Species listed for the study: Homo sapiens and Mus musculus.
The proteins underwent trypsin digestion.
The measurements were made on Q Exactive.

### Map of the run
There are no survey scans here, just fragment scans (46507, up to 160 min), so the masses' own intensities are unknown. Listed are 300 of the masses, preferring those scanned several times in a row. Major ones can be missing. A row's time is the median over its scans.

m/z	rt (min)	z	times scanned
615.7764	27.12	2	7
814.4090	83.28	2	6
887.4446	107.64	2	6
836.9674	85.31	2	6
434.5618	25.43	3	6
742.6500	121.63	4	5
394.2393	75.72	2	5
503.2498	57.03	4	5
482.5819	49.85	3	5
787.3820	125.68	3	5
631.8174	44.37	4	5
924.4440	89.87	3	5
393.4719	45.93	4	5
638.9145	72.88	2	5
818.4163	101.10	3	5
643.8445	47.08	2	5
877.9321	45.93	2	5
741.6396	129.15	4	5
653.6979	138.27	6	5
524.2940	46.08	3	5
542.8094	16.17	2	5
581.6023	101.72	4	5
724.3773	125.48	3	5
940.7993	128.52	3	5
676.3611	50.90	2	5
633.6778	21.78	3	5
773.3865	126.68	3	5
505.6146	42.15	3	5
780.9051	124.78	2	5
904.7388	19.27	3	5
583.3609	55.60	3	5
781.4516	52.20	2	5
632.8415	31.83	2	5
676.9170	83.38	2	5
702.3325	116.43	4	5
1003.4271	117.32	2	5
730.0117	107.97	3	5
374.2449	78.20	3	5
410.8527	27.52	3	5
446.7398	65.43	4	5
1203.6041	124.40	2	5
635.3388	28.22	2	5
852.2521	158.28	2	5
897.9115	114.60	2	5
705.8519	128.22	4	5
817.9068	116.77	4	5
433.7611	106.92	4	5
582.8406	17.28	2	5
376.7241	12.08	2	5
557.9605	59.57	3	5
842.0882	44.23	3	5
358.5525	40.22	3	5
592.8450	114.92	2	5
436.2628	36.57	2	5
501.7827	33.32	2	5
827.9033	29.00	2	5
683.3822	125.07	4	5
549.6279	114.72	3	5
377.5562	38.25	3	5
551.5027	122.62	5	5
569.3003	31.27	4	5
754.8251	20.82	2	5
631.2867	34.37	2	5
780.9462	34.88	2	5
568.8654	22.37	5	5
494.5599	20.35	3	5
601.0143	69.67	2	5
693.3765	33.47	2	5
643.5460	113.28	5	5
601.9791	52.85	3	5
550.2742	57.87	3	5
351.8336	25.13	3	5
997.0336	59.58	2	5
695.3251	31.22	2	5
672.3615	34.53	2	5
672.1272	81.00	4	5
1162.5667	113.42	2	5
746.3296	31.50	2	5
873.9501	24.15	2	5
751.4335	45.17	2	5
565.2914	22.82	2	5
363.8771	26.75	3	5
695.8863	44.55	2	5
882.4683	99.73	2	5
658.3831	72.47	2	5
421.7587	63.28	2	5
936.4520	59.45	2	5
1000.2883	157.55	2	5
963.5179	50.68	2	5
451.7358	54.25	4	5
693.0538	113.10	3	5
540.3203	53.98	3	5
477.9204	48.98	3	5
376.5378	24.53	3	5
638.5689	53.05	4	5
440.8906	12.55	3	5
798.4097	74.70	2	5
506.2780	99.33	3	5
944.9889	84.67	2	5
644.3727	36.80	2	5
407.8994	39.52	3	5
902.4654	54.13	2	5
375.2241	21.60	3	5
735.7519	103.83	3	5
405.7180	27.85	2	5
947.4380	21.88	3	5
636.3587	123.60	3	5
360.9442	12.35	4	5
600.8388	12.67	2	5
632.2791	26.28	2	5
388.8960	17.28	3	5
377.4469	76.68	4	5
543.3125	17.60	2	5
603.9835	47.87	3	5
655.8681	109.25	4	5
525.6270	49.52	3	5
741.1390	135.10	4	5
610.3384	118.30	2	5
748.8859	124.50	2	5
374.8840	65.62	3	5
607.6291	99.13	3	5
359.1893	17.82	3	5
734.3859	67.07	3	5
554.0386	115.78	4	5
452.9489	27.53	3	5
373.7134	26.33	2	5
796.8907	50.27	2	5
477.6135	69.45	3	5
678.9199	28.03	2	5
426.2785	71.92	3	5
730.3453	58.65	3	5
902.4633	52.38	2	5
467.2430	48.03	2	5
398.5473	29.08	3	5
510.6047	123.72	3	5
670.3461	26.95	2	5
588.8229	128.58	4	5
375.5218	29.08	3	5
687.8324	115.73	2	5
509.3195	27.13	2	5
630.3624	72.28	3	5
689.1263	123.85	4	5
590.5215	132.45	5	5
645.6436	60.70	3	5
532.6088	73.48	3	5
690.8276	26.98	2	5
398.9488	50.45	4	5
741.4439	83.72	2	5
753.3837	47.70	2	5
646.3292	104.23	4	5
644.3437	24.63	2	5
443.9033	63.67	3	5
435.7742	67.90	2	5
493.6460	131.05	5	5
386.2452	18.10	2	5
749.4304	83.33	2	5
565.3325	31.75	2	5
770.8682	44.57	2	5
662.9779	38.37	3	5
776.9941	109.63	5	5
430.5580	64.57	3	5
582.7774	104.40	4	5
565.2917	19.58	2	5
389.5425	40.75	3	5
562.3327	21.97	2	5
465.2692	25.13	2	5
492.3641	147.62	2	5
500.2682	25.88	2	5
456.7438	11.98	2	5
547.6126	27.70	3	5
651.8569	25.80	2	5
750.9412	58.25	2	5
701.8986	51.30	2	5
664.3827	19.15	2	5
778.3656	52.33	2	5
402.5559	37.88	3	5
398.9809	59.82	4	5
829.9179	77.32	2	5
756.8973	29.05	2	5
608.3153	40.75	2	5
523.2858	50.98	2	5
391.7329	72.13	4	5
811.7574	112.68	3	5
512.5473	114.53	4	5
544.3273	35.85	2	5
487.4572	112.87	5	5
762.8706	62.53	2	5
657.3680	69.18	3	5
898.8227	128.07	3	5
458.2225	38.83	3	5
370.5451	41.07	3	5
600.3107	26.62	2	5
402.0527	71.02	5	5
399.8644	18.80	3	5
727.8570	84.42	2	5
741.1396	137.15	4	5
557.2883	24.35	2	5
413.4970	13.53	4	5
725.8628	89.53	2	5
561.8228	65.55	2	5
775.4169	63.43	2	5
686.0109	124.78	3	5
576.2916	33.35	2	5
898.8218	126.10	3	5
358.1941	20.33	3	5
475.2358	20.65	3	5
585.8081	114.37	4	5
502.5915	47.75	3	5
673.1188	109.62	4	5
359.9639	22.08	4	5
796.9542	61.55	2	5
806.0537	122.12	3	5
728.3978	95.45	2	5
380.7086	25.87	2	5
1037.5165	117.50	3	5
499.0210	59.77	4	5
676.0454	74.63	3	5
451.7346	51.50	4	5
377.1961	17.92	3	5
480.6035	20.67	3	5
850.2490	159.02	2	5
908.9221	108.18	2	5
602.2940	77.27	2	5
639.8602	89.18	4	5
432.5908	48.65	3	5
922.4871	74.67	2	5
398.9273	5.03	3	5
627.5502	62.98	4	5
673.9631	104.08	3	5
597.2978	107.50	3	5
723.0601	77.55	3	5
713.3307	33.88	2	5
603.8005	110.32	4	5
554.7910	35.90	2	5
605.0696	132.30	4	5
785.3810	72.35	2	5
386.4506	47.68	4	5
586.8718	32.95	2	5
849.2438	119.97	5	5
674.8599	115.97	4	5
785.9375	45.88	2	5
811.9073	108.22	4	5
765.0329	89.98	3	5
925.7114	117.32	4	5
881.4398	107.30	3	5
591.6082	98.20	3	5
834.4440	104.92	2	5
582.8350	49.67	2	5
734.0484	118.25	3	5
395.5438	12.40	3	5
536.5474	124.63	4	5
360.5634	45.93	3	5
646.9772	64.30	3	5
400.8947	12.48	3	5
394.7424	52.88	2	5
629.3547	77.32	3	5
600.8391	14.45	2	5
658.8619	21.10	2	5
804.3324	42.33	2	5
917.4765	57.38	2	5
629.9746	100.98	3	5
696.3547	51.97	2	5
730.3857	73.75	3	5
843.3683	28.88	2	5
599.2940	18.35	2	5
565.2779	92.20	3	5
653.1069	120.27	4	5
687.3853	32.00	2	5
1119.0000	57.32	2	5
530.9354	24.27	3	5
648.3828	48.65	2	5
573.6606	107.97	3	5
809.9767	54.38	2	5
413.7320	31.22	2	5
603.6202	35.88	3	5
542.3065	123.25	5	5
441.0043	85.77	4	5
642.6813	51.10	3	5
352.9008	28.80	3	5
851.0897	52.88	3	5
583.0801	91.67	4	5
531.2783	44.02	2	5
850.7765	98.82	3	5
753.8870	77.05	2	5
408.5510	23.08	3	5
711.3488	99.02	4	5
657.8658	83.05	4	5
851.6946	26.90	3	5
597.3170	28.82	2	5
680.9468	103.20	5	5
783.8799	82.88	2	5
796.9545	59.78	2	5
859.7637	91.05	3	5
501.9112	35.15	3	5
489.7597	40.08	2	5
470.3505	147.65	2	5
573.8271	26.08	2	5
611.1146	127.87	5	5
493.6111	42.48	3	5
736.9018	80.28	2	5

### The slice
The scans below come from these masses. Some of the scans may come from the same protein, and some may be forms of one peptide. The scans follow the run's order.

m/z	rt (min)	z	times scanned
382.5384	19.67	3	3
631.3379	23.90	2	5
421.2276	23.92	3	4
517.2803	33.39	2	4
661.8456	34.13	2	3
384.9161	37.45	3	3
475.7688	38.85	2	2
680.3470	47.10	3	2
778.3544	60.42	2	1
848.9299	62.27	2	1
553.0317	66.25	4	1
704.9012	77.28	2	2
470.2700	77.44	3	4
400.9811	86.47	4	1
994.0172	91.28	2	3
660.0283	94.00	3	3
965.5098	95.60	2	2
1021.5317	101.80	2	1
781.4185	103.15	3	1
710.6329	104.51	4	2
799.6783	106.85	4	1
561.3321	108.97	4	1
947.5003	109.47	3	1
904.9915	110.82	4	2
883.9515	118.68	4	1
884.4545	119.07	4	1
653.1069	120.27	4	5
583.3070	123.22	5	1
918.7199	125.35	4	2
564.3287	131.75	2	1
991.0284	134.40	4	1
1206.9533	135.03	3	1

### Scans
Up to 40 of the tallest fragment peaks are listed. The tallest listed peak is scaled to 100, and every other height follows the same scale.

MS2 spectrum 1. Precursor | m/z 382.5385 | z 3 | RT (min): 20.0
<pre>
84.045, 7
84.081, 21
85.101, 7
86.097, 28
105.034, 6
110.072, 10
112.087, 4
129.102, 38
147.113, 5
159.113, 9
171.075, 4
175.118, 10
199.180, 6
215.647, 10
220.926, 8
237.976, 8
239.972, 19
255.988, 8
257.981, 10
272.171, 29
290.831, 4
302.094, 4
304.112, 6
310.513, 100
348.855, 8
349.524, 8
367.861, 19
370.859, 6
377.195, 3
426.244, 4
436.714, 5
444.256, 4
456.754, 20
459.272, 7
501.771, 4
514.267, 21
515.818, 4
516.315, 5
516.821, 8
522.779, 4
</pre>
Sequence: TDDRVERVR, high, 98%
Protein: Microsomal glutathione S-transferase 1 (MGST1, P10620)
Labelled peaks:
imm E-H2O 84.045
imm R-NH3 112.087
y1 175.118
y3++ 215.647
y6+++ 272.171
a3 304.112
y7+++ 310.513
y8+++ 348.855
b7++ 436.714
y7-NH3++ 456.754
y8-NH3++ 514.267
y8++ 522.779

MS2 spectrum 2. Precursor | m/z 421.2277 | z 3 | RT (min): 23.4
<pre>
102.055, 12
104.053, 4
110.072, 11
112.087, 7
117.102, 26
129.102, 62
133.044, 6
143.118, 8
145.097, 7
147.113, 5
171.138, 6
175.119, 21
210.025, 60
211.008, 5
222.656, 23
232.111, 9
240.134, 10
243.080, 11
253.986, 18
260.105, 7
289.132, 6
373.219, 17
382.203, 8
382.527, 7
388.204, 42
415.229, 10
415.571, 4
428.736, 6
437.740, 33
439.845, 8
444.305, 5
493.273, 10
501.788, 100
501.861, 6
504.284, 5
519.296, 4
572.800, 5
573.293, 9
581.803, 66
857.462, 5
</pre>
Sequence: VC[+57.0215]KETAEIRR, high, 99%
Protein: Large ribosomal subunit protein bL32m (MRPL32, Q9BYC8)
Labelled peaks:
imm E 102.055
imm R-NH3 112.087
imm C(cam) 133.044
y1 175.119
y3++ 222.656
a2 232.111
b2 260.105
C[+57.0215]K internal 289.132
y6++ 373.219
b3 388.204
y7-H2O++ 428.736
y7++ 437.740
y3 444.305
y8-NH3++ 493.273
y8++ 501.788
y9-H2O++ 572.800
y9-NH3++ 573.293
y9++ 581.803

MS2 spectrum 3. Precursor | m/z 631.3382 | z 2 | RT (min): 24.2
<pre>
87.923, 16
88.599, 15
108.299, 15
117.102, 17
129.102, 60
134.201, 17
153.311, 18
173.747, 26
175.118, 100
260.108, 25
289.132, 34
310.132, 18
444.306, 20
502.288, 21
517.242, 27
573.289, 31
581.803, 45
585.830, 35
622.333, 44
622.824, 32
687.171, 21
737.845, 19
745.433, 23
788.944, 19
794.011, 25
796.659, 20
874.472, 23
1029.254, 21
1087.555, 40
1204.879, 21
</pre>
Same neutral mass as scan 2, at another charge. Shared peaks include that scan's b2, y1, y3 and y9++.
Sequence: VC[+57.0215]KETAEIRR, high, 99%
Protein: Large ribosomal subunit protein bL32m (MRPL32, Q9BYC8)
Labelled peaks:
y1 175.118
b2 260.108
C[+57.0215]K internal 289.132
y3 444.306
b4 517.242
y9-NH3++ 573.289
y9++ 581.803
prec-H2O++ 622.333
prec-NH3++ 622.824
y6 745.433
y7 874.472
b9 1087.555

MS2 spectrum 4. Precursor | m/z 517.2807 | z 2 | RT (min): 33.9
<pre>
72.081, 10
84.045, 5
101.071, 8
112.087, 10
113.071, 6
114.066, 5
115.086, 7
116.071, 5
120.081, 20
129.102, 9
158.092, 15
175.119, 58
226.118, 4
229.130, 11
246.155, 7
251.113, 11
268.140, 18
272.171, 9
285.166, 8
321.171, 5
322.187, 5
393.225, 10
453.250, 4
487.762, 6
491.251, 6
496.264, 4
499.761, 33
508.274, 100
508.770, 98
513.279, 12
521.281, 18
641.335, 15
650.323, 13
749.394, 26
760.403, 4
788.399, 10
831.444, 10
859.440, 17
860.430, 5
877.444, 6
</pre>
Sequence: QRVEQFAR, high, 99%
Protein: Serine hydroxymethyltransferase, mitochondrial (SHMT2, P34897)
Labelled peaks:
imm V 72.081
imm E-H2O 84.045
a1 101.071
imm R-NH3 112.087
imm F 120.081
y1-NH3 158.092
y1 175.119
y2-NH3 229.130
y2 246.155
b2-NH3 268.140
b2 285.166
b5++ 321.171
y3 393.225
y7++ 453.250
prec-H2O++ 508.274
prec-NH3++ 508.770
b4 513.279
y4 521.281
b5 641.335
y5 650.323
y6 749.394
a6 760.403
b6 788.399
a7 831.444
b7 859.440

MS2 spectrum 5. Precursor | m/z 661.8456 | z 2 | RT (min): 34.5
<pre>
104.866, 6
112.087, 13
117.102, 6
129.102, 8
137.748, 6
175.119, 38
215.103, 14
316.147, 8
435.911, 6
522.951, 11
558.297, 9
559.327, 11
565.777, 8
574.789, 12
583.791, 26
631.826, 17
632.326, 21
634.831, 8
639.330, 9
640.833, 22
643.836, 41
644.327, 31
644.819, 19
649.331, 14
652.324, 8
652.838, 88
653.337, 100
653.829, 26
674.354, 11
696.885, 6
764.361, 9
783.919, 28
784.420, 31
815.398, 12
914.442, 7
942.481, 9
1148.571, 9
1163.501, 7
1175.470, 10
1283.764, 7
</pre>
Sequence: YLRTDDRVER, fairly high, 90%
Protein: Microsomal glutathione S-transferase 1 (MGST1, P10620)
Labelled peaks:
imm R-NH3 112.087
y1 175.119
y4 559.327
b9-H2O++ 565.777
b9++ 574.789
b5 649.331
prec-H2O++ 652.838
prec-NH3++ 653.337
y5 674.354
b6 764.361
b9 1148.571

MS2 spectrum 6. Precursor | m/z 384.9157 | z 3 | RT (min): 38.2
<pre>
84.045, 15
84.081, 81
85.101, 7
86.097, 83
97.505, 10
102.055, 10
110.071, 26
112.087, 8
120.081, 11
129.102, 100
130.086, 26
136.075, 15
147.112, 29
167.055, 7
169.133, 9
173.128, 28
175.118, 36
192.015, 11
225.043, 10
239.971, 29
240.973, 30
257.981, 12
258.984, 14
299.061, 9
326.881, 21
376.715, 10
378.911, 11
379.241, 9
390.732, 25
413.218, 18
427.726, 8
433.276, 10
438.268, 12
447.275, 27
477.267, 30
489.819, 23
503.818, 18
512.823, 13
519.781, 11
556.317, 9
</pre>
Sequence: RRNPQKLIK, fairly high, 90%
Protein: Large ribosomal subunit protein bL32m (MRPL32, Q9BYC8)
Labelled peaks:
imm Q-NH3 84.045
imm K-NH3 84.081
imm L/I 86.097
imm R-NH3 112.087
y1-H2O 129.102
y1-NH3 130.086
y1 147.112
prec-H2O+++ 378.911
prec-NH3+++ 379.241
b6++ 390.732
b7-H2O++ 438.268
b7++ 447.275
b8++ 503.818

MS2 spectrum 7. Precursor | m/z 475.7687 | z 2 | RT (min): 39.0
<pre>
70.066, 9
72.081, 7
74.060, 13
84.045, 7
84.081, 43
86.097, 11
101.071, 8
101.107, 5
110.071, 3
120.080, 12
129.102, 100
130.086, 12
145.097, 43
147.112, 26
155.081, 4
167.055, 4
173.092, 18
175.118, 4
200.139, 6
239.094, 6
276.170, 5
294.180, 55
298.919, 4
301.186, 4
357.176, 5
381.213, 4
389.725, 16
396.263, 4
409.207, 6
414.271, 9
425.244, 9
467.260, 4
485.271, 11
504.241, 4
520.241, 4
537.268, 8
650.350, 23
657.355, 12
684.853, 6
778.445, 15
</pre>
Sequence: TAKLQDFK, high, 99%
Protein: Serine hydroxymethyltransferase, mitochondrial (SHMT2, P34897)
Labelled peaks:
a1 74.060
imm Q-NH3 84.045
imm K-NH3 84.081
imm L/I 86.097
imm Q 101.071
imm K 101.107
imm F 120.080
y1-H2O 129.102
y1-NH3 130.086
a2 145.097
y1 147.112
b2-H2O 155.081
b2 173.092
AK internal 200.139
y2-H2O 276.170
y2 294.180
b3 301.186
LQD internal 357.176
y6-NH3++ 381.213
y6++ 389.725
b4-H2O 396.263
y3 409.207
b4 414.271
y7++ 425.244
KLQD internal 485.271
LQDF internal 504.241
y4-NH3 520.241
y4 537.268
y5 650.350
b6 657.355
y6 778.445

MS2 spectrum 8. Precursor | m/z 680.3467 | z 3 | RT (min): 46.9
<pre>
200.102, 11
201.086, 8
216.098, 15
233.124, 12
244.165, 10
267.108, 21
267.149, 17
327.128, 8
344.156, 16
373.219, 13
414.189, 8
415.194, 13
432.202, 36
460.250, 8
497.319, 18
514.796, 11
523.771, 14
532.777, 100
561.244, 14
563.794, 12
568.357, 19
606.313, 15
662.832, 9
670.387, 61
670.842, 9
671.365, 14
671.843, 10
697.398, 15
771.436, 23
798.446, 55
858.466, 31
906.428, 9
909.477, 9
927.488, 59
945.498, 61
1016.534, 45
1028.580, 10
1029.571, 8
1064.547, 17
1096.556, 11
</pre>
Sequence: VKNNIDVC[+57.0215]PEC[+57.0215]GHLKQK, low, 60%
Protein: Large ribosomal subunit protein bL32m (MRPL32, Q9BYC8), if the peptide is right
Labelled peaks:
y15++ 906.428
y9 1096.556
Looks chimeric with: SGAQASSTPLSPTR, charge 2, m/z 680.35; its peaks: b3 216.098, b4 344.156, y3 373.219, b5 415.194, y4 460.250, y6 670.387, y7 771.436, y8 858.466, y9 945.498, y10 1016.534

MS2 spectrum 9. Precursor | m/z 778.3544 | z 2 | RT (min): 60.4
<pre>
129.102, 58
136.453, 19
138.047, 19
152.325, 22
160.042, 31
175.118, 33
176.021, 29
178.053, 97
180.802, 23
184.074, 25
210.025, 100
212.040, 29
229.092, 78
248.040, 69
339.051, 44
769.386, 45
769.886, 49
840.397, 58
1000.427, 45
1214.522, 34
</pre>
Sequence: NNIDVC[+57.0215]PEC[+57.0215]GHLK, fairly high, 90%
Protein: Large ribosomal subunit protein bL32m (MRPL32, Q9BYC8)
Labelled peaks:
y1-H2O 129.102
b2 229.092
y7 840.397
y8 1000.427
y10 1214.522

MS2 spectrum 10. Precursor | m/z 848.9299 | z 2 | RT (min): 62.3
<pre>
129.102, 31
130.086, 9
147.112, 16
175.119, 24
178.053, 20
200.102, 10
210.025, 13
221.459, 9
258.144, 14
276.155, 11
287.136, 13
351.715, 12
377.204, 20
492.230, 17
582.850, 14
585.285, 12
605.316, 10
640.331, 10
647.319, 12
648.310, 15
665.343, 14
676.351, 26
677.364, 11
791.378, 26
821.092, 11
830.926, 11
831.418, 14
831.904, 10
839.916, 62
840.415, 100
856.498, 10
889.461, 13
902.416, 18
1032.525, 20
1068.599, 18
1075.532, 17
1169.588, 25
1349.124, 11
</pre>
Sequence: QASIQHIQN[+0.9840]AIDTEK, high, 98%
Protein: ATP synthase peripheral stalk subunit b, mitochondrial (ATP5PB, P24539)
Labelled peaks:
y1-H2O 129.102
y1-NH3 130.086
y1 147.112
b2 200.102
y2-H2O 258.144
y2 276.155
b3 287.136
y3 377.204
y4 492.230
y10++ 585.285
y5 605.316
b6-H2O 647.319
b6-NH3 648.310
b6 665.343
y6 676.351
y7 791.378
prec-H2O++ 839.916
prec-NH3++ 840.415
b8-NH3 889.461
y8-NH3 902.416
y9 1032.525
b10-NH3 1075.532
y10 1169.588

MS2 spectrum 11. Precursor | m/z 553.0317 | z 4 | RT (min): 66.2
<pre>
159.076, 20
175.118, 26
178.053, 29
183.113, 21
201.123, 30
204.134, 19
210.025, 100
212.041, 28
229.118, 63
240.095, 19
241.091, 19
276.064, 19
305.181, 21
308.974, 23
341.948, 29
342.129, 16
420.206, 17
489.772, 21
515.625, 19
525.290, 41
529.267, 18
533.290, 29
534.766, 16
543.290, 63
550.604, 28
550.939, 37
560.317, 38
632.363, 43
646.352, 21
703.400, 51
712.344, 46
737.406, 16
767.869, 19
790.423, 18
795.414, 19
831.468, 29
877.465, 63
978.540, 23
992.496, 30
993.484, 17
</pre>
Sequence: KVFANPEDC[+57.0215]VAFGKGENAKK, fairly high, 90%
Protein: Microsomal glutathione S-transferase 1 (MGST1, P10620)
Labelled peaks:
PED internal 342.129
y9++ 489.772
y10++ 525.290
b5-NH3 543.290
y15+++ 550.604
y15+++ isotope 550.939
b5 560.317
y6 646.352
y14-H2O++ 767.869
y8 831.468
y9 978.540
Looks chimeric with: LDSSAVLDTGK, charge 2, m/z 553.29; its peaks: y2 204.134, b2 229.118, y3 305.181, y4 420.206, y5 533.290, y6 632.363, y7 703.400, y9 877.465

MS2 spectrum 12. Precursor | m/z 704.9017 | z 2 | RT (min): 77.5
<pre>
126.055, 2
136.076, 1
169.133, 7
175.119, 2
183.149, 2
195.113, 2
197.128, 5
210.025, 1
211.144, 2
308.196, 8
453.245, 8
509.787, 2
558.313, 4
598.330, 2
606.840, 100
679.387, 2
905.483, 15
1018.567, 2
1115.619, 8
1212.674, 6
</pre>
Sequence: PVPPLPEYGGKVR, high, 99%
Protein: ATP synthase peripheral stalk subunit b, mitochondrial (ATP5PB, P24539)
Labelled peaks:
imm Y 136.076
a2 169.133
y1 175.119
PL-CO internal 183.149
PP internal 195.113
b2 197.128
PL internal 211.144
PPL internal 308.196
y8++ 453.245
y9++ 509.787
y10++ 558.313
y11-NH3++ 598.330
y11++ 606.840
y6 679.387
y8 905.483
y9 1018.567
y10 1115.619
y11 1212.674

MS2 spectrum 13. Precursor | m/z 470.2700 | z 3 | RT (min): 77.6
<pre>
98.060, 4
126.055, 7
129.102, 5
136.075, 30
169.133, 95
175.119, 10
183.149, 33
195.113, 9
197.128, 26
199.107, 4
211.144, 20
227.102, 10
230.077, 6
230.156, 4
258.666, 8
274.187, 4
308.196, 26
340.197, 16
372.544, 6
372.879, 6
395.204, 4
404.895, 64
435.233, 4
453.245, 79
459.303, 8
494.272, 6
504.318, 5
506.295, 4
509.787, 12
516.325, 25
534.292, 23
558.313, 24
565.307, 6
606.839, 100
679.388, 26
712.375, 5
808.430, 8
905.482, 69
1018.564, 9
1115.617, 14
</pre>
Same neutral mass as scan 12, in a different charge state and at about the same time. Shared peaks include that scan's y6, y8, y8++, y9, y9++, y10, y10++ and y11++.
Sequence: PVPPLPEYGGKVR, high, 99%
Protein: ATP synthase peripheral stalk subunit b, mitochondrial (ATP5PB, P24539)
Labelled peaks:
imm Y 136.075
a2 169.133
y1 175.119
PL-CO internal 183.149
PP internal 195.113
b2 197.128
PE-CO internal 199.107
PL internal 211.144
PE internal 227.102
y4++ 230.156
y5++ 258.666
y2 274.187
PPL internal 308.196
y6++ 340.197
y10+++ 372.544
y10+++ isotope 372.879
y11+++ 404.895
y8++ 453.245
y4 459.303
b5 504.318
y9++ 509.787
y5 516.325
PPLPE internal 534.292
y10++ 558.313
y11++ 606.839
y6 679.388
y7 808.430
y8 905.482
y9 1018.564
y10 1115.617

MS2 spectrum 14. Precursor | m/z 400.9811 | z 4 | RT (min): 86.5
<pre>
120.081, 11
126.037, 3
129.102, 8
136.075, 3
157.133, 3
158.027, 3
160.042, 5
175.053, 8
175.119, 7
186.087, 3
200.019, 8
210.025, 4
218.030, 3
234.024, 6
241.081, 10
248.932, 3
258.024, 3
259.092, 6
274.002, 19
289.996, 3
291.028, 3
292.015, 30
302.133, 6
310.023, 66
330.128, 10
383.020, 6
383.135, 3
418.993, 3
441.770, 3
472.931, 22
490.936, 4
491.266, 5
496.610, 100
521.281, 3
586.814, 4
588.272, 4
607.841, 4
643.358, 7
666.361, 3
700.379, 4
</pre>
Sequence: LANLRQRVEQFAR, fairly high, 85%
Protein: Serine hydroxymethyltransferase, mitochondrial (SHMT2, P34897)
Labelled peaks:
imm F 120.081
a2 157.133
y1 175.119
y11+++ 472.931
y12+++ 496.610
y4 521.281
y9-NH3++ 586.814
y10-NH3++ 643.358
y11-NH3++ 700.379

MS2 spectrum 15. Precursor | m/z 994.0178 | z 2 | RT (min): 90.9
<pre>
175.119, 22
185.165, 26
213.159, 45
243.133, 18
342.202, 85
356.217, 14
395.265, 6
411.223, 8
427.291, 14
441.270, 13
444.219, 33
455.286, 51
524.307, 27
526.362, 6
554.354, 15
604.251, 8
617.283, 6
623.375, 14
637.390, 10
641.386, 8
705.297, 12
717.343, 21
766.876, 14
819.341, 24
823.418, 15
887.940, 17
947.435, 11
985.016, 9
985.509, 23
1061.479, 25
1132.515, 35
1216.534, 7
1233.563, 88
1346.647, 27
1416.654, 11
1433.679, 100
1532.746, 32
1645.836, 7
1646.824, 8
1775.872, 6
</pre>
Sequence: VLELVSITANKNTC[+57.0215]PGDR, high, 99%
Protein: Serine hydroxymethyltransferase, mitochondrial (SHMT2, P34897)
Labelled peaks:
y1 175.119
a2 185.165
b2 213.159
LE internal 243.133
b3 342.202
LEL internal 356.217
a4 427.291
y4 444.219
b4 455.286
a5 526.362
b5 554.354
y5 604.251
y11++ 617.283
b6-H2O 623.375
b6 641.386
y6 705.297
y13++ 717.343
y14++ 766.876
y7 819.341
y15++ 823.418
y16++ 887.940
y8 947.435
prec-H2O++ 985.016
prec-NH3++ 985.509
y9 1061.479
y10 1132.515
y11-NH3 1216.534
y11 1233.563
y12 1346.647
y13-NH3 1416.654
y13 1433.679
y14 1532.746
y15 1645.836

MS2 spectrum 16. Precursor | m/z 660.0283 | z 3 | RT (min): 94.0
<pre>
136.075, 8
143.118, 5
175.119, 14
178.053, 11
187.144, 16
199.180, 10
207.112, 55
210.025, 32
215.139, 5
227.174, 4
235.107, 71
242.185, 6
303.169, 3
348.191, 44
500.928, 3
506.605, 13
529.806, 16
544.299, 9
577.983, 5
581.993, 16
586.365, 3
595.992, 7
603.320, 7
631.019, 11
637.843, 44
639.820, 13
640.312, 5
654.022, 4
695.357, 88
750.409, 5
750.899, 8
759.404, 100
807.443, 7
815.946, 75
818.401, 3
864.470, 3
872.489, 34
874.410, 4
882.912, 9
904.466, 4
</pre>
Sequence: SFLLKDSETSQRLANLR, high, 99%
Protein: Serine hydroxymethyltransferase, mitochondrial (SHMT2, P34897)
Labelled peaks:
y1 175.119
LL-CO internal 199.180
a2 207.112
LL internal 227.174
b2 235.107
LK internal 242.185
b3 348.191
y9++ 529.806
y14+++ 544.299
y15+++ 581.993
y5 586.365
y16+++ 631.019
y11++ 637.843
prec-H2O+++ 654.022
y12++ 695.357
y13++ 759.404
y14++ 815.946
y15++ 872.489

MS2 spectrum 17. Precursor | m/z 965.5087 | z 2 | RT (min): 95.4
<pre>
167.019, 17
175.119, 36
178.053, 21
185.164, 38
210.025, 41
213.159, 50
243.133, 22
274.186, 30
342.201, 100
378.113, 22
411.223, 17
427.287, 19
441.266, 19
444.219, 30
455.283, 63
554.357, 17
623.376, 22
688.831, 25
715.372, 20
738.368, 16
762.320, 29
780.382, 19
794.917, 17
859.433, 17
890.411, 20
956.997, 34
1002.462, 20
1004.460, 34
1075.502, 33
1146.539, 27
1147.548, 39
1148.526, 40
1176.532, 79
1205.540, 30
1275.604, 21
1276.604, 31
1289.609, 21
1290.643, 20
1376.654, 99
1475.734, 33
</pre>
Relative to scan 15, this peptide measures about 57.02 Da lighter. Shared peaks include that scan's b2, b3, b4, b5, y1 and y4. Shifted by that mass: that scan's y7 to 762.320, y8 to 890.411, y9 to 1004.460, y10 to 1075.502, y11 to 1176.532.
Sequence: VLELVSITANKNTCPGDR, high, 99%
Protein: Serine hydroxymethyltransferase, mitochondrial (SHMT2, P34897)
Labelled peaks:
y1 175.119
a2 185.164
b2 213.159
LE internal 243.133
b3 342.201
a4 427.287
y4 444.219
b4 455.283
b5 554.357
b6-H2O 623.376
y13++ 688.831
y14++ 738.368
y7 762.320
y15++ 794.917
y16++ 859.433
y8 890.411
prec-NH3++ 956.997
y9 1004.460
y10 1075.502
y11 1176.532
y12 1289.609
y13 1376.654
y14 1475.734

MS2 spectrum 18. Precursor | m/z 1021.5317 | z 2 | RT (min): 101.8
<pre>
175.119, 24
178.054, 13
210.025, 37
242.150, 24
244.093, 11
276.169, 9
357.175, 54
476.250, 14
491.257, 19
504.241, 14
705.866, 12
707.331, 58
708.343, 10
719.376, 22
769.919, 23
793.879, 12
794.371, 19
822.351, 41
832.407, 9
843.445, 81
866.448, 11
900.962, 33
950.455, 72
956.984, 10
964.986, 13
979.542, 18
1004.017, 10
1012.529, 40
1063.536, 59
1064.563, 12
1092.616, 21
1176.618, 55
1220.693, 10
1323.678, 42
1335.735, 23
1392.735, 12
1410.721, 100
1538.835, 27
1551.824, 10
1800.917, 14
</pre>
Sequence: LQDFKSFLLKDSETSQR, high, 99%
Protein: Serine hydroxymethyltransferase, mitochondrial (SHMT2, P34897)
Labelled peaks:
y1 175.119
b2 242.150
QD internal 244.093
FK internal 276.169
b3 357.175
a4 476.250
y4 491.257
b4 504.241
y12++ 705.866
y6 707.331
b6 719.376
y13++ 769.919
y7 822.351
y14++ 843.445
b7 866.448
y15++ 900.962
y8 950.455
y16++ 964.986
b8 979.542
prec-H2O++ 1012.529
y9 1063.536
b9 1092.616
y10 1176.618
b10 1220.693
y11 1323.678
b11 1335.735
y12-H2O 1392.735
y12 1410.721
y13 1538.835
b13 1551.824
y15 1800.917

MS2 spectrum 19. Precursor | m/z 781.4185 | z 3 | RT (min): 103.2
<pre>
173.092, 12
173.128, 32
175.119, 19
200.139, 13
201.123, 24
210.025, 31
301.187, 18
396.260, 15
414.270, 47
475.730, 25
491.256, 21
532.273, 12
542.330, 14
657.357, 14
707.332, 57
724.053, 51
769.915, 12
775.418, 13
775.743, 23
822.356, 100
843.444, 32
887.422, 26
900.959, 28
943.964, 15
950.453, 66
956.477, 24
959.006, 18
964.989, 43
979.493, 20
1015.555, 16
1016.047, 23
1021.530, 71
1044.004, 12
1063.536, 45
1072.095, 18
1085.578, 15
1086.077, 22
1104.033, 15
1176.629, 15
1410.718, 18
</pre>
Against scan 18, the neutral mass is about 300.18 Da heavier. Shared peaks include scan 18's y8, y9, y10, y12, y13++, y14++, y15++ and y16++. Moved by the same mass: that scan's b2 to 542.330 (b5 here), b3 to 657.357 (b6 here).
Sequence: TAKLQDFKSFLLKDSETSQR, high, 99%
Protein: Serine hydroxymethyltransferase, mitochondrial (SHMT2, P34897)
Labelled peaks:
b2 173.092
y1 175.119
AK internal 200.139
b3 301.187
b4-H2O 396.260
b4 414.270
y8++ 475.730
y4 491.256
y9++ 532.273
b5 542.330
b6 657.357
y6 707.332
y18+++ 724.053
y13++ 769.915
prec-H2O+++ 775.418
prec-NH3+++ 775.743
y7 822.356
y14++ 843.444
y15++ 900.959
y8 950.453
y16-NH3++ 956.477
y16++ 964.989
y17++ 1021.530
y9 1063.536
y18++ 1085.578
y18++ isotope 1086.077
y10 1176.629
y12 1410.718

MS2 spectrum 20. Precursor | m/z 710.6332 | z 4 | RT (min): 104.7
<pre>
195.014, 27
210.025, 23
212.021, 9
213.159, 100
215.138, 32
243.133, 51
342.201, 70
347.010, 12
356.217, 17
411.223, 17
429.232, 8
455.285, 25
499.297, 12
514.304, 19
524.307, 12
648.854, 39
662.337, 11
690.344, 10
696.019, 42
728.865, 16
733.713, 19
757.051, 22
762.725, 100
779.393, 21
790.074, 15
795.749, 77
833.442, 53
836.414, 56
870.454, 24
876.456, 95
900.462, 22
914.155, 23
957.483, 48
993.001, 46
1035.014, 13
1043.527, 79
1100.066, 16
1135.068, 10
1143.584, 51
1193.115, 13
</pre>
Compared with scan 15, the neutral mass is about 852.48 Da heavier. The peaks in common include that scan's b2, b3 and b4. Shifted by that mass, divided by the ion's charge: scan 15's y11++ to 1043.527 (y20++ here), y13++ to 1143.584 (y22++ here), y14++ to 1193.115 (y23++ here).
Sequence: VLELVSITANKNTC[+57.0215]PGDRSAITPGGLR, high, 99%
Protein: Serine hydroxymethyltransferase, mitochondrial (SHMT2, P34897)
Labelled peaks:
b2 213.159
IT internal 215.138
LE internal 243.133
b3 342.201
LEL internal 356.217
ELVS internal 429.232
b4 455.285
y5 499.297
y10++ 514.304
y13++ 648.854
y19+++ 662.337
y20+++ 696.019
y14++ 728.865
y21+++ 733.713
y22+++ 762.725
y15++ 779.393
y23+++ 795.749
y24+++ 833.442
y16++ 836.414
y25+++ 876.456
y17++ 900.462
y26+++ 914.155
y18++ 957.483
y19++ 993.001
y20-NH3++ 1035.014
y20++ 1043.527
y21++ 1100.066
y22-NH3++ 1135.068
y22++ 1143.584
y23++ 1193.115

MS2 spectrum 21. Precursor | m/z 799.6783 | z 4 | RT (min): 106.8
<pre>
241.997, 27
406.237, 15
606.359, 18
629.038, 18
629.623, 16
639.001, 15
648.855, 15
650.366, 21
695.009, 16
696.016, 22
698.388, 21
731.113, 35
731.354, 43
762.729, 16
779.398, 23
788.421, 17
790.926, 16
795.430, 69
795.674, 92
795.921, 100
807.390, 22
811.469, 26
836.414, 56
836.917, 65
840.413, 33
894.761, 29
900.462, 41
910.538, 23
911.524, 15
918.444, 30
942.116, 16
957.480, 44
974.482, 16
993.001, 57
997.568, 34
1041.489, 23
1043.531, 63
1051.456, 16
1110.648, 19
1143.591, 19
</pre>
Against scan 20, the neutral mass is about 356.18 Da heavier. Shared peaks include that scan's y16++, y17++, y18++, y19++, y20++, y20+++, y22++ and y22+++. Moved by the same mass: that scan's b3 to 698.388 (b6 here), b4 to 811.469 (b7 here).
Sequence: AERVLELVSITANKNTC[+57.0215]PGDRSAITPGGLR, fairly high, 90%
Protein: Serine hydroxymethyltransferase, mitochondrial (SHMT2, P34897)
Labelled peaks:
b7++ 406.237
b11++ 606.359
y13++ 648.855
y20+++ 696.016
b6 698.388
y22+++ 762.729
y15++ 779.398
prec-NH3++++ 795.430
prec-NH3++++ isotope 795.674
prec-NH3++++ 2nd isotope 795.921
b7 811.469
y16++ 836.414
y16++ isotope 836.917
y17++ 900.462
b8 910.538
y18++ 957.480
y19++ 993.001
b9 997.568
y20++ 1043.531
b10 1110.648
y22++ 1143.591

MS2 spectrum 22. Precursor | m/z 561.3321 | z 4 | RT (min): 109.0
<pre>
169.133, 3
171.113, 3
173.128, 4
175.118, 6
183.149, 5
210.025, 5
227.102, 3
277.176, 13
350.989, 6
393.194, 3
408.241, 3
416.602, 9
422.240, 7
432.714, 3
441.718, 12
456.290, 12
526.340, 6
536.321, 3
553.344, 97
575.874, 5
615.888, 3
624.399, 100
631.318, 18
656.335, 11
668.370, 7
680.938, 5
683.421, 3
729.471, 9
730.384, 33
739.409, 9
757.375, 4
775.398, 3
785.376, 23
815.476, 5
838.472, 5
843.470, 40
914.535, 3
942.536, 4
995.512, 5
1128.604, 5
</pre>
Sequence: no reliable match

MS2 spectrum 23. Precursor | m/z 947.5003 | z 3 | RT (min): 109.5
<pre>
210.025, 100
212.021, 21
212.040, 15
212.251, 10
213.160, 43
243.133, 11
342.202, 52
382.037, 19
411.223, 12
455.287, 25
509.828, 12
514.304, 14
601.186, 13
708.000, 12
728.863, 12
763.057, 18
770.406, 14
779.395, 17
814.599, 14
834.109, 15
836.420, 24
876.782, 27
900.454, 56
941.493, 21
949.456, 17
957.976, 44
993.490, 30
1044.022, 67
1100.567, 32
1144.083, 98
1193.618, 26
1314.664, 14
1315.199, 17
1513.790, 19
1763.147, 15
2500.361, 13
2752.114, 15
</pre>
Relative to scan 20, the neutral mass is about 0.98 Da heavier. Recurring here: that scan's b2, b3, b4, y10++, y14++, y15++, y16++ and y17++. Moved by the same mass, divided by the ion's charge: scan 20's y18++ to 957.976, y19++ to 993.490, y20++ to 1044.022, y21++ to 1100.567, y22++ to 1144.083.
Sequence: VLELVSITAN[+0.9840]KNTC[+57.0215]PGDRSAITPGGLR, fairly high, 95%
Protein: Serine hydroxymethyltransferase, mitochondrial (SHMT2, P34897)
Labelled peaks:
b2 213.160
LE internal 243.133
b3 342.202
b4 455.287
y10++ 514.304
y14++ 728.863
y15++ 779.395
y16++ 836.420
y25+++ 876.782
y17++ 900.454
prec-H2O+++ 941.493
y18-NH3++ 949.456
y18++ 957.976
y19++ 993.490
y20++ 1044.022
y21++ 1100.567
y22++ 1144.083
y23++ 1193.618
y25++ 1314.664

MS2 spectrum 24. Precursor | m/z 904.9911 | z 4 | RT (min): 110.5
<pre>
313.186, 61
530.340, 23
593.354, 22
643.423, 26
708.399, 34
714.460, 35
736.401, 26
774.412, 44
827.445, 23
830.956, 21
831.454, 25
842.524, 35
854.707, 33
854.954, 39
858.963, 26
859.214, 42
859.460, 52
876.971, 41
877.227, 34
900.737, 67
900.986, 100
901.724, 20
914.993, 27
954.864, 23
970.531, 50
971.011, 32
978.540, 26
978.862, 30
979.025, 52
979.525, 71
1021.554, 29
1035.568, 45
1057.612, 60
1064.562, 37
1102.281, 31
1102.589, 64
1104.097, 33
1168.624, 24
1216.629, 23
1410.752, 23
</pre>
Sequence: LAQLEEAKQASIQHIQNAIDTEKSQQALVQKR, high, 99%
Protein: ATP synthase peripheral stalk subunit b, mitochondrial (ATP5PB, P24539)
Labelled peaks:
b3 313.186
y4 530.340
y10++ 593.354
y5 643.423
y12++ 708.399
y6 714.460
y19+++ 736.401
b14++ 774.412
b15++ 830.956
b15++ isotope 831.454
y7 842.524
y30++++ 858.963
y30++++ isotope 859.214
y30++++ 2nd isotope 859.460
prec-NH3++++ 900.737
prec-NH3++++ isotope 900.986
y16++ 914.993
y25+++ 954.864
y26+++ 978.540
y17++ 979.025
y17++ isotope 979.525
y27+++ 1021.554
y18++ 1035.568
y9 1057.612
y28+++ 1064.562
y19++ 1104.097
y31+++ 1168.624
b22++ 1216.629
b13 1410.752

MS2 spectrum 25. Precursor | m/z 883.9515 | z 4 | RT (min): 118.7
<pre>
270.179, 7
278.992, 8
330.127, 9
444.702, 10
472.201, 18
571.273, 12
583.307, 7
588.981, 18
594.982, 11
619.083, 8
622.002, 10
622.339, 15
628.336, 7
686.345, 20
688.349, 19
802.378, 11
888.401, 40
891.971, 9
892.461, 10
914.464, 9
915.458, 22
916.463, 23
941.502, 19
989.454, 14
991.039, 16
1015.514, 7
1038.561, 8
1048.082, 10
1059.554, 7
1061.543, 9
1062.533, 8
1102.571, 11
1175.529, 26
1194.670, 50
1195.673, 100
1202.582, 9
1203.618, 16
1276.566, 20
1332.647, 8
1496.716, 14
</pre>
Sequence: QIGKQEGGPFKAPTIETVVLYTGETPSEQDQGK, low, 60%
Protein: Large ribosomal subunit protein bL32m (MRPL32, Q9BYC8), if the peptide is right
Labelled peaks:
y8++ 444.702
b17+++ 594.982
y8 888.401
b17++ 891.971
b18++ 941.502
y9 989.454
b19++ 991.039
b20-H2O++ 1038.561
y11 1175.529
y12 1276.566

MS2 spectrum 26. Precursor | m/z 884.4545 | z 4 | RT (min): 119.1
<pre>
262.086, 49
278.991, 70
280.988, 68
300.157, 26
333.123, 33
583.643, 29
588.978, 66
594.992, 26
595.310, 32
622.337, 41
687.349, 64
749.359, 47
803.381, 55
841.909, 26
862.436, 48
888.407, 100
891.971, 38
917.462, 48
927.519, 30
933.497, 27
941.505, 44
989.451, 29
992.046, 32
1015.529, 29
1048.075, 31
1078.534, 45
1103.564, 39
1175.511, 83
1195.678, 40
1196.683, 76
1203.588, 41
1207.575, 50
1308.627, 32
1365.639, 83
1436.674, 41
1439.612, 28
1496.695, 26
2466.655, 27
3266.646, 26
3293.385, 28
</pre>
Sequence: QIGKQEGGPFKAPTIETVVLYTGETPSEQDQGK with an M+2 precursor, low, 60%
Protein: Large ribosomal subunit protein bL32m (MRPL32, Q9BYC8), if the peptide is right
Labelled peaks:
b17+++ 594.992
y8 888.407
b17++ 891.971
y17-H2O++ 917.462
b18++ 941.505
y9 989.451
y11 1175.511
y13 1439.612

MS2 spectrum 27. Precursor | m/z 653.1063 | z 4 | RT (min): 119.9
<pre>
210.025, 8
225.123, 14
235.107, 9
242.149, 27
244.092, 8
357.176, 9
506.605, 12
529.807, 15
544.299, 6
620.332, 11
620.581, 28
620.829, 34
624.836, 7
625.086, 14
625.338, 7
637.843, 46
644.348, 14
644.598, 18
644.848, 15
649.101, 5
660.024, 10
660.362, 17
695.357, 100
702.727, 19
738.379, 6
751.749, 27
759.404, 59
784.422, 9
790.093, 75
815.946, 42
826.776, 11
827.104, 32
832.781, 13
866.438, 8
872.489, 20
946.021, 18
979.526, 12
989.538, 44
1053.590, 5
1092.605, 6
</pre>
Against scan 18, this peptide measures about 567.35 Da heavier. Recurring here: that scan's b2, b3, b7, b8 and b9. Shifted by that mass, divided by the ion's charge: that scan's y12++ to 989.538 (y17++ here), y13++ to 1053.590 (y18++ here).
Sequence: LQDFKSFLLKDSETSQRLANLR, high, 99%
Protein: Serine hydroxymethyltransferase, mitochondrial (SHMT2, P34897)
Labelled peaks:
b2-NH3 225.123
SF internal 235.107
b2 242.149
QD internal 244.092
b3 357.176
y13+++ 506.605
y9++ 529.807
y14+++ 544.299
y21++++ 624.836
y21++++ isotope 625.086
y21++++ 2nd isotope 625.338
y11++ 637.843
y17+++ 660.024
y17+++ isotope 660.362
y12++ 695.357
y18+++ 702.727
y19+++ 751.749
y13++ 759.404
y20+++ 790.093
y14++ 815.946
y21+++ 832.781
b7 866.438
y15++ 872.489
y16++ 946.021
b8 979.526
y17++ 989.538
y18++ 1053.590
b9 1092.605

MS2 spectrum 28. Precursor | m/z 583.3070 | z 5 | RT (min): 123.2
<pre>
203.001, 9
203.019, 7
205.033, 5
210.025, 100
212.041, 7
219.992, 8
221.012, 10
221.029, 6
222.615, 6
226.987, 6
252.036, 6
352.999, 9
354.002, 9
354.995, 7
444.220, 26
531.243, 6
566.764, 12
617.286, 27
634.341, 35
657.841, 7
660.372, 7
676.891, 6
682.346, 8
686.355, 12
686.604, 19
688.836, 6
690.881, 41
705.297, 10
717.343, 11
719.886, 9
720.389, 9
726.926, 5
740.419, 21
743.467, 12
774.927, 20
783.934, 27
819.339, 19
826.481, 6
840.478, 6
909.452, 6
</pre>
Compared with scan 15, the neutral mass is about 925.48 Da heavier. Recurring here: that scan's y4, y6, y7, y11++ and y13++.
Sequence: GLDGARAERVLELVSITANKNTC[+57.0215]PGDR, fairly high, 90%
Protein: Serine hydroxymethyltransferase, mitochondrial (SHMT2, P34897)
Labelled peaks:
y4++ 222.615
y4 444.220
y9++ 531.243
y10++ 566.764
y11++ 617.286
b12++ 634.341
b13++ 690.881
y6 705.297
y13++ 717.343
b14++ 740.419
b15-H2O++ 774.927
b15++ 783.934
y7 819.339
b16++ 840.478
b9-NH3 909.452

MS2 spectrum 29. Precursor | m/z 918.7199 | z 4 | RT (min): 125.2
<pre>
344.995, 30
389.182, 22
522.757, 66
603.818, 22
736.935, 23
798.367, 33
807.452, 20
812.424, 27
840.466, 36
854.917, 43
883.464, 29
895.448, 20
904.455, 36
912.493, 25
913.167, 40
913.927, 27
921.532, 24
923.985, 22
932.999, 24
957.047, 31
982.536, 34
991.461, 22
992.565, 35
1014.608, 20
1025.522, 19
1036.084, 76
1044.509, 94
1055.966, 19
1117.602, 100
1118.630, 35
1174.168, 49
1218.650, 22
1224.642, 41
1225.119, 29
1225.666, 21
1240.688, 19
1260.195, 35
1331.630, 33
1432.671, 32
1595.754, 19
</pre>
Sequence: [-17.0265]-QIGKQEGGPFKAPTIETVVLYTGETPSEQDQGKR, fairly high, 90%
Protein: Large ribosomal subunit protein bL32m (MRPL32, Q9BYC8)
Labelled peaks:
y9++ 522.757
b12-H2O++ 603.818
y14++ 798.367
y15++ 854.917
b17++ 883.464
y16-H2O++ 895.448
y16++ 904.455
b18-H2O++ 923.985
b18++ 932.999
b19++ 982.536
b10 1025.522
y9 1044.509
b12 1224.642
y12 1331.630
y13 1432.671
y14 1595.754

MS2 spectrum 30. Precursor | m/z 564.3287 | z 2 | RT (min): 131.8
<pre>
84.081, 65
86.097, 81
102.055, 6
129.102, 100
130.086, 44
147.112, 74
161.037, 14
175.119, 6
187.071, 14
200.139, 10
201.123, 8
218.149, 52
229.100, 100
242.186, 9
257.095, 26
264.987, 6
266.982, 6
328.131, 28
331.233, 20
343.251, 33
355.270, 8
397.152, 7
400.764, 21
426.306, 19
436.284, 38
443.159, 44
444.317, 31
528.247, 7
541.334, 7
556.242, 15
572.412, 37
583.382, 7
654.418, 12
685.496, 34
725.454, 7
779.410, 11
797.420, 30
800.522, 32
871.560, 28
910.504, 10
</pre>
Sequence: C[+39.9949]IADLKLLAK, medium, 75%
Protein: ATP synthase peripheral stalk subunit b, mitochondrial (ATP5PB, P24539), if the peptide is right
Labelled peaks:
imm K-NH3 84.081
imm L/I 86.097
y1-H2O 129.102
y1-NH3 130.086
y1 147.112
AD internal 187.071
y2-H2O 200.139
y2-NH3 201.123
y2 218.149
a2 229.100
LK internal 242.186
b2 257.095
b3 328.131
y3 331.233
y6++ 343.251
LKL internal 355.270
y7++ 400.764
y4-H2O 426.306
y8++ 436.284
b4 443.159
y4 444.317
a5 528.247
b5 556.242
y5 572.412
y6 685.496
b7-H2O 779.410
b7 797.420
y7 800.522
y8 871.560
b8 910.504

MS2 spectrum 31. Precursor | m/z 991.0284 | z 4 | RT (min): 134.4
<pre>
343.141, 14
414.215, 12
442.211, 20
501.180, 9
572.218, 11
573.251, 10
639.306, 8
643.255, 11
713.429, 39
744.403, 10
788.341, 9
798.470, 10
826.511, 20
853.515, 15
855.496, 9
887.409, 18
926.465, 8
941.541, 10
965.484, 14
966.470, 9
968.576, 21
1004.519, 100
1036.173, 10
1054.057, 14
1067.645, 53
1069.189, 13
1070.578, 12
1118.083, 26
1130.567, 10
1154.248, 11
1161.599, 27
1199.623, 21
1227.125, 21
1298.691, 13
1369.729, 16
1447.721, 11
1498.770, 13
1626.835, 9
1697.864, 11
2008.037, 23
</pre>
Sequence: TLKIQDVGLVPMGGVMSGAVPAAAAQEAVEEDIPIAKER, high, 99%
Protein: Large ribosomal subunit protein bL12m (MRPL12, P52815)
Labelled peaks:
PMGG internal 343.141
PMGGV internal 442.211
PMGGVM internal 573.251
y6 713.429
b7 798.470
y7 826.511
b8 855.496
y8 941.541
y29+++ 965.484
b9 968.576
y19++ 1004.519
y20++ 1054.057
b10 1067.645
y9 1070.578
y22++ 1118.083
y23++ 1161.599
y10 1199.623
y24++ 1227.125
y11 1298.691
y12 1369.729
y29++ 1447.721
y13 1498.770
y14 1626.835
y15 1697.864
y19 2008.037

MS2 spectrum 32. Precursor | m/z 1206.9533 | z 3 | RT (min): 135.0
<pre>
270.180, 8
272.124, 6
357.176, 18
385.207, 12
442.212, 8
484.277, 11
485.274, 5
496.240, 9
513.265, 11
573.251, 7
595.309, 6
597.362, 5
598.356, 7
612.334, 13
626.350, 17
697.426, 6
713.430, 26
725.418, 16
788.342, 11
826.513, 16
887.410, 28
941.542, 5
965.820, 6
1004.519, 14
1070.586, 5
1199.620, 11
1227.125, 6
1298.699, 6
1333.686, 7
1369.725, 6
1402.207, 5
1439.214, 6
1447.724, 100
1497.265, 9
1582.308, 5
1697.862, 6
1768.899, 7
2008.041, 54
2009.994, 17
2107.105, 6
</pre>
Against scan 31, this peptide measures about 342.25 Da lighter. The peaks in common include scan 31's y10, y11, y12, y15, y19, y19++, y24++ and y29++.
Sequence: IQDVGLVPMGGVMSGAVPAAAAQEAVEEDIPIAKER, high, 99%
Protein: Large ribosomal subunit protein bL12m (MRPL12, P52815)
Labelled peaks:
VGL internal 270.180
DVG internal 272.124
b3 357.176
DVGL internal 385.207
PMGGV internal 442.212
y4-H2O 485.274
b5-NH3 496.240
b5 513.265
PMGGVM internal 573.251
y5-H2O 598.356
b6 626.350
a7 697.426
y6 713.430
b7 725.418
y7 826.513
y8 941.542
y19++ 1004.519
y9 1070.586
y10 1199.620
y24++ 1227.125
y11 1298.699
y27++ 1333.686
y12 1369.725
y29-NH3++ 1439.214
y29++ 1447.724
y30++ 1497.265
y32++ 1582.308
y15 1697.862
y16 1768.899
y19 2008.041
y20 2107.105

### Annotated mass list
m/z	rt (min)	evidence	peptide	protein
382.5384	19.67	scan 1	TDDRVERVR	MGST1
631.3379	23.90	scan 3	VC[+57.0215]KETAEIRR	MRPL32
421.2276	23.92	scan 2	VC[+57.0215]KETAEIRR	MRPL32
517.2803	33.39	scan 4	QRVEQFAR	SHMT2
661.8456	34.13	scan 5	YLRTDDRVER	MGST1
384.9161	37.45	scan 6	RRNPQKLIK	MRPL32
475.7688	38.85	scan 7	TAKLQDFK	SHMT2
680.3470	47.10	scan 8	VKNNIDVC[+57.0215]PEC[+57.0215]GHLKQK (uncertain)	MRPL32, if the peptide is right
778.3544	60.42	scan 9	NNIDVC[+57.0215]PEC[+57.0215]GHLK	MRPL32
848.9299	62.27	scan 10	QASIQHIQN[+0.9840]AIDTEK	ATP5PB
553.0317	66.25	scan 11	KVFANPEDC[+57.0215]VAFGKGENAKK	MGST1
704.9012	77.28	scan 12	PVPPLPEYGGKVR	ATP5PB
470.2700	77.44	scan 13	PVPPLPEYGGKVR	ATP5PB
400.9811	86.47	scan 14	LANLRQRVEQFAR	SHMT2
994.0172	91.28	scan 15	VLELVSITANKNTC[+57.0215]PGDR	SHMT2
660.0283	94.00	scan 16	SFLLKDSETSQRLANLR	SHMT2
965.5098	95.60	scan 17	VLELVSITANKNTCPGDR	SHMT2
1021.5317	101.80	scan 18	LQDFKSFLLKDSETSQR	SHMT2
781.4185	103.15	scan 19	TAKLQDFKSFLLKDSETSQR	SHMT2
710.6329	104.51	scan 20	VLELVSITANKNTC[+57.0215]PGDRSAITPGGLR	SHMT2
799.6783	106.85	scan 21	AERVLELVSITANKNTC[+57.0215]PGDRSAITPGGLR	SHMT2
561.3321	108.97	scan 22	unassigned	-
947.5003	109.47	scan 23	VLELVSITAN[+0.9840]KNTC[+57.0215]PGDRSAITPGGLR	SHMT2
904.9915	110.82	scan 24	LAQLEEAKQASIQHIQNAIDTEKSQQALVQKR	ATP5PB
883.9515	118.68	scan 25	QIGKQEGGPFKAPTIETVVLYTGETPSEQDQGK (uncertain)	MRPL32, if the peptide is right
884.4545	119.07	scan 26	QIGKQEGGPFKAPTIETVVLYTGETPSEQDQGK with an M+2 precursor (uncertain)	MRPL32, if the peptide is right
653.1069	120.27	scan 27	LQDFKSFLLKDSETSQRLANLR	SHMT2
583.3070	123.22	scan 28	GLDGARAERVLELVSITANKNTC[+57.0215]PGDR	SHMT2
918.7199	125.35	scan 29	[-17.0265]-QIGKQEGGPFKAPTIETVVLYTGETPSEQDQGKR	MRPL32
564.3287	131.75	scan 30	C[+39.9949]IADLKLLAK (uncertain)	ATP5PB, if the peptide is right
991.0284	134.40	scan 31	TLKIQDVGLVPMGGVMSGAVPAAAAQEAVEEDIPIAKER	MRPL12
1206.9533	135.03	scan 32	IQDVGLVPMGGVMSGAVPAAAAQEAVEEDIPIAKER	MRPL12

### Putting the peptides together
- Scans 1, 5 and 11: 3 peptides of Microsomal glutathione S-transferase 1 (MGST1, P10620). These scans cover residues 42-73 of its 155 residues.
- Scans 2, 3, 6, 9 and 29: 4 peptides of Large ribosomal subunit protein bL32m (MRPL32, Q9BYC8). These scans cover residues 94-102, 105-117 and 130-173 of its 188 residues. Scans 8, 25 and 26 may belong here too.
- Scans 4, 7, 14, 15, 16, 17, 18, 19, 20, 21, 23, 27 and 28: 11 peptides of Serine hydroxymethyltransferase, mitochondrial (SHMT2, P34897). These scans cover residues 390-425 and 462-494 of its 504 residues.
- Scans 10, 12, 13 and 24: 3 peptides of ATP synthase peripheral stalk subunit b, mitochondrial (ATP5PB, P24539). These scans cover residues 43-55 and 132-163 of its 256 residues. Scan 30 may belong here too.
- Scans 31 and 32: 2 peptides of Large ribosomal subunit protein bL12m (MRPL12, P52815). These scans cover residues 89-127 of its 198 residues.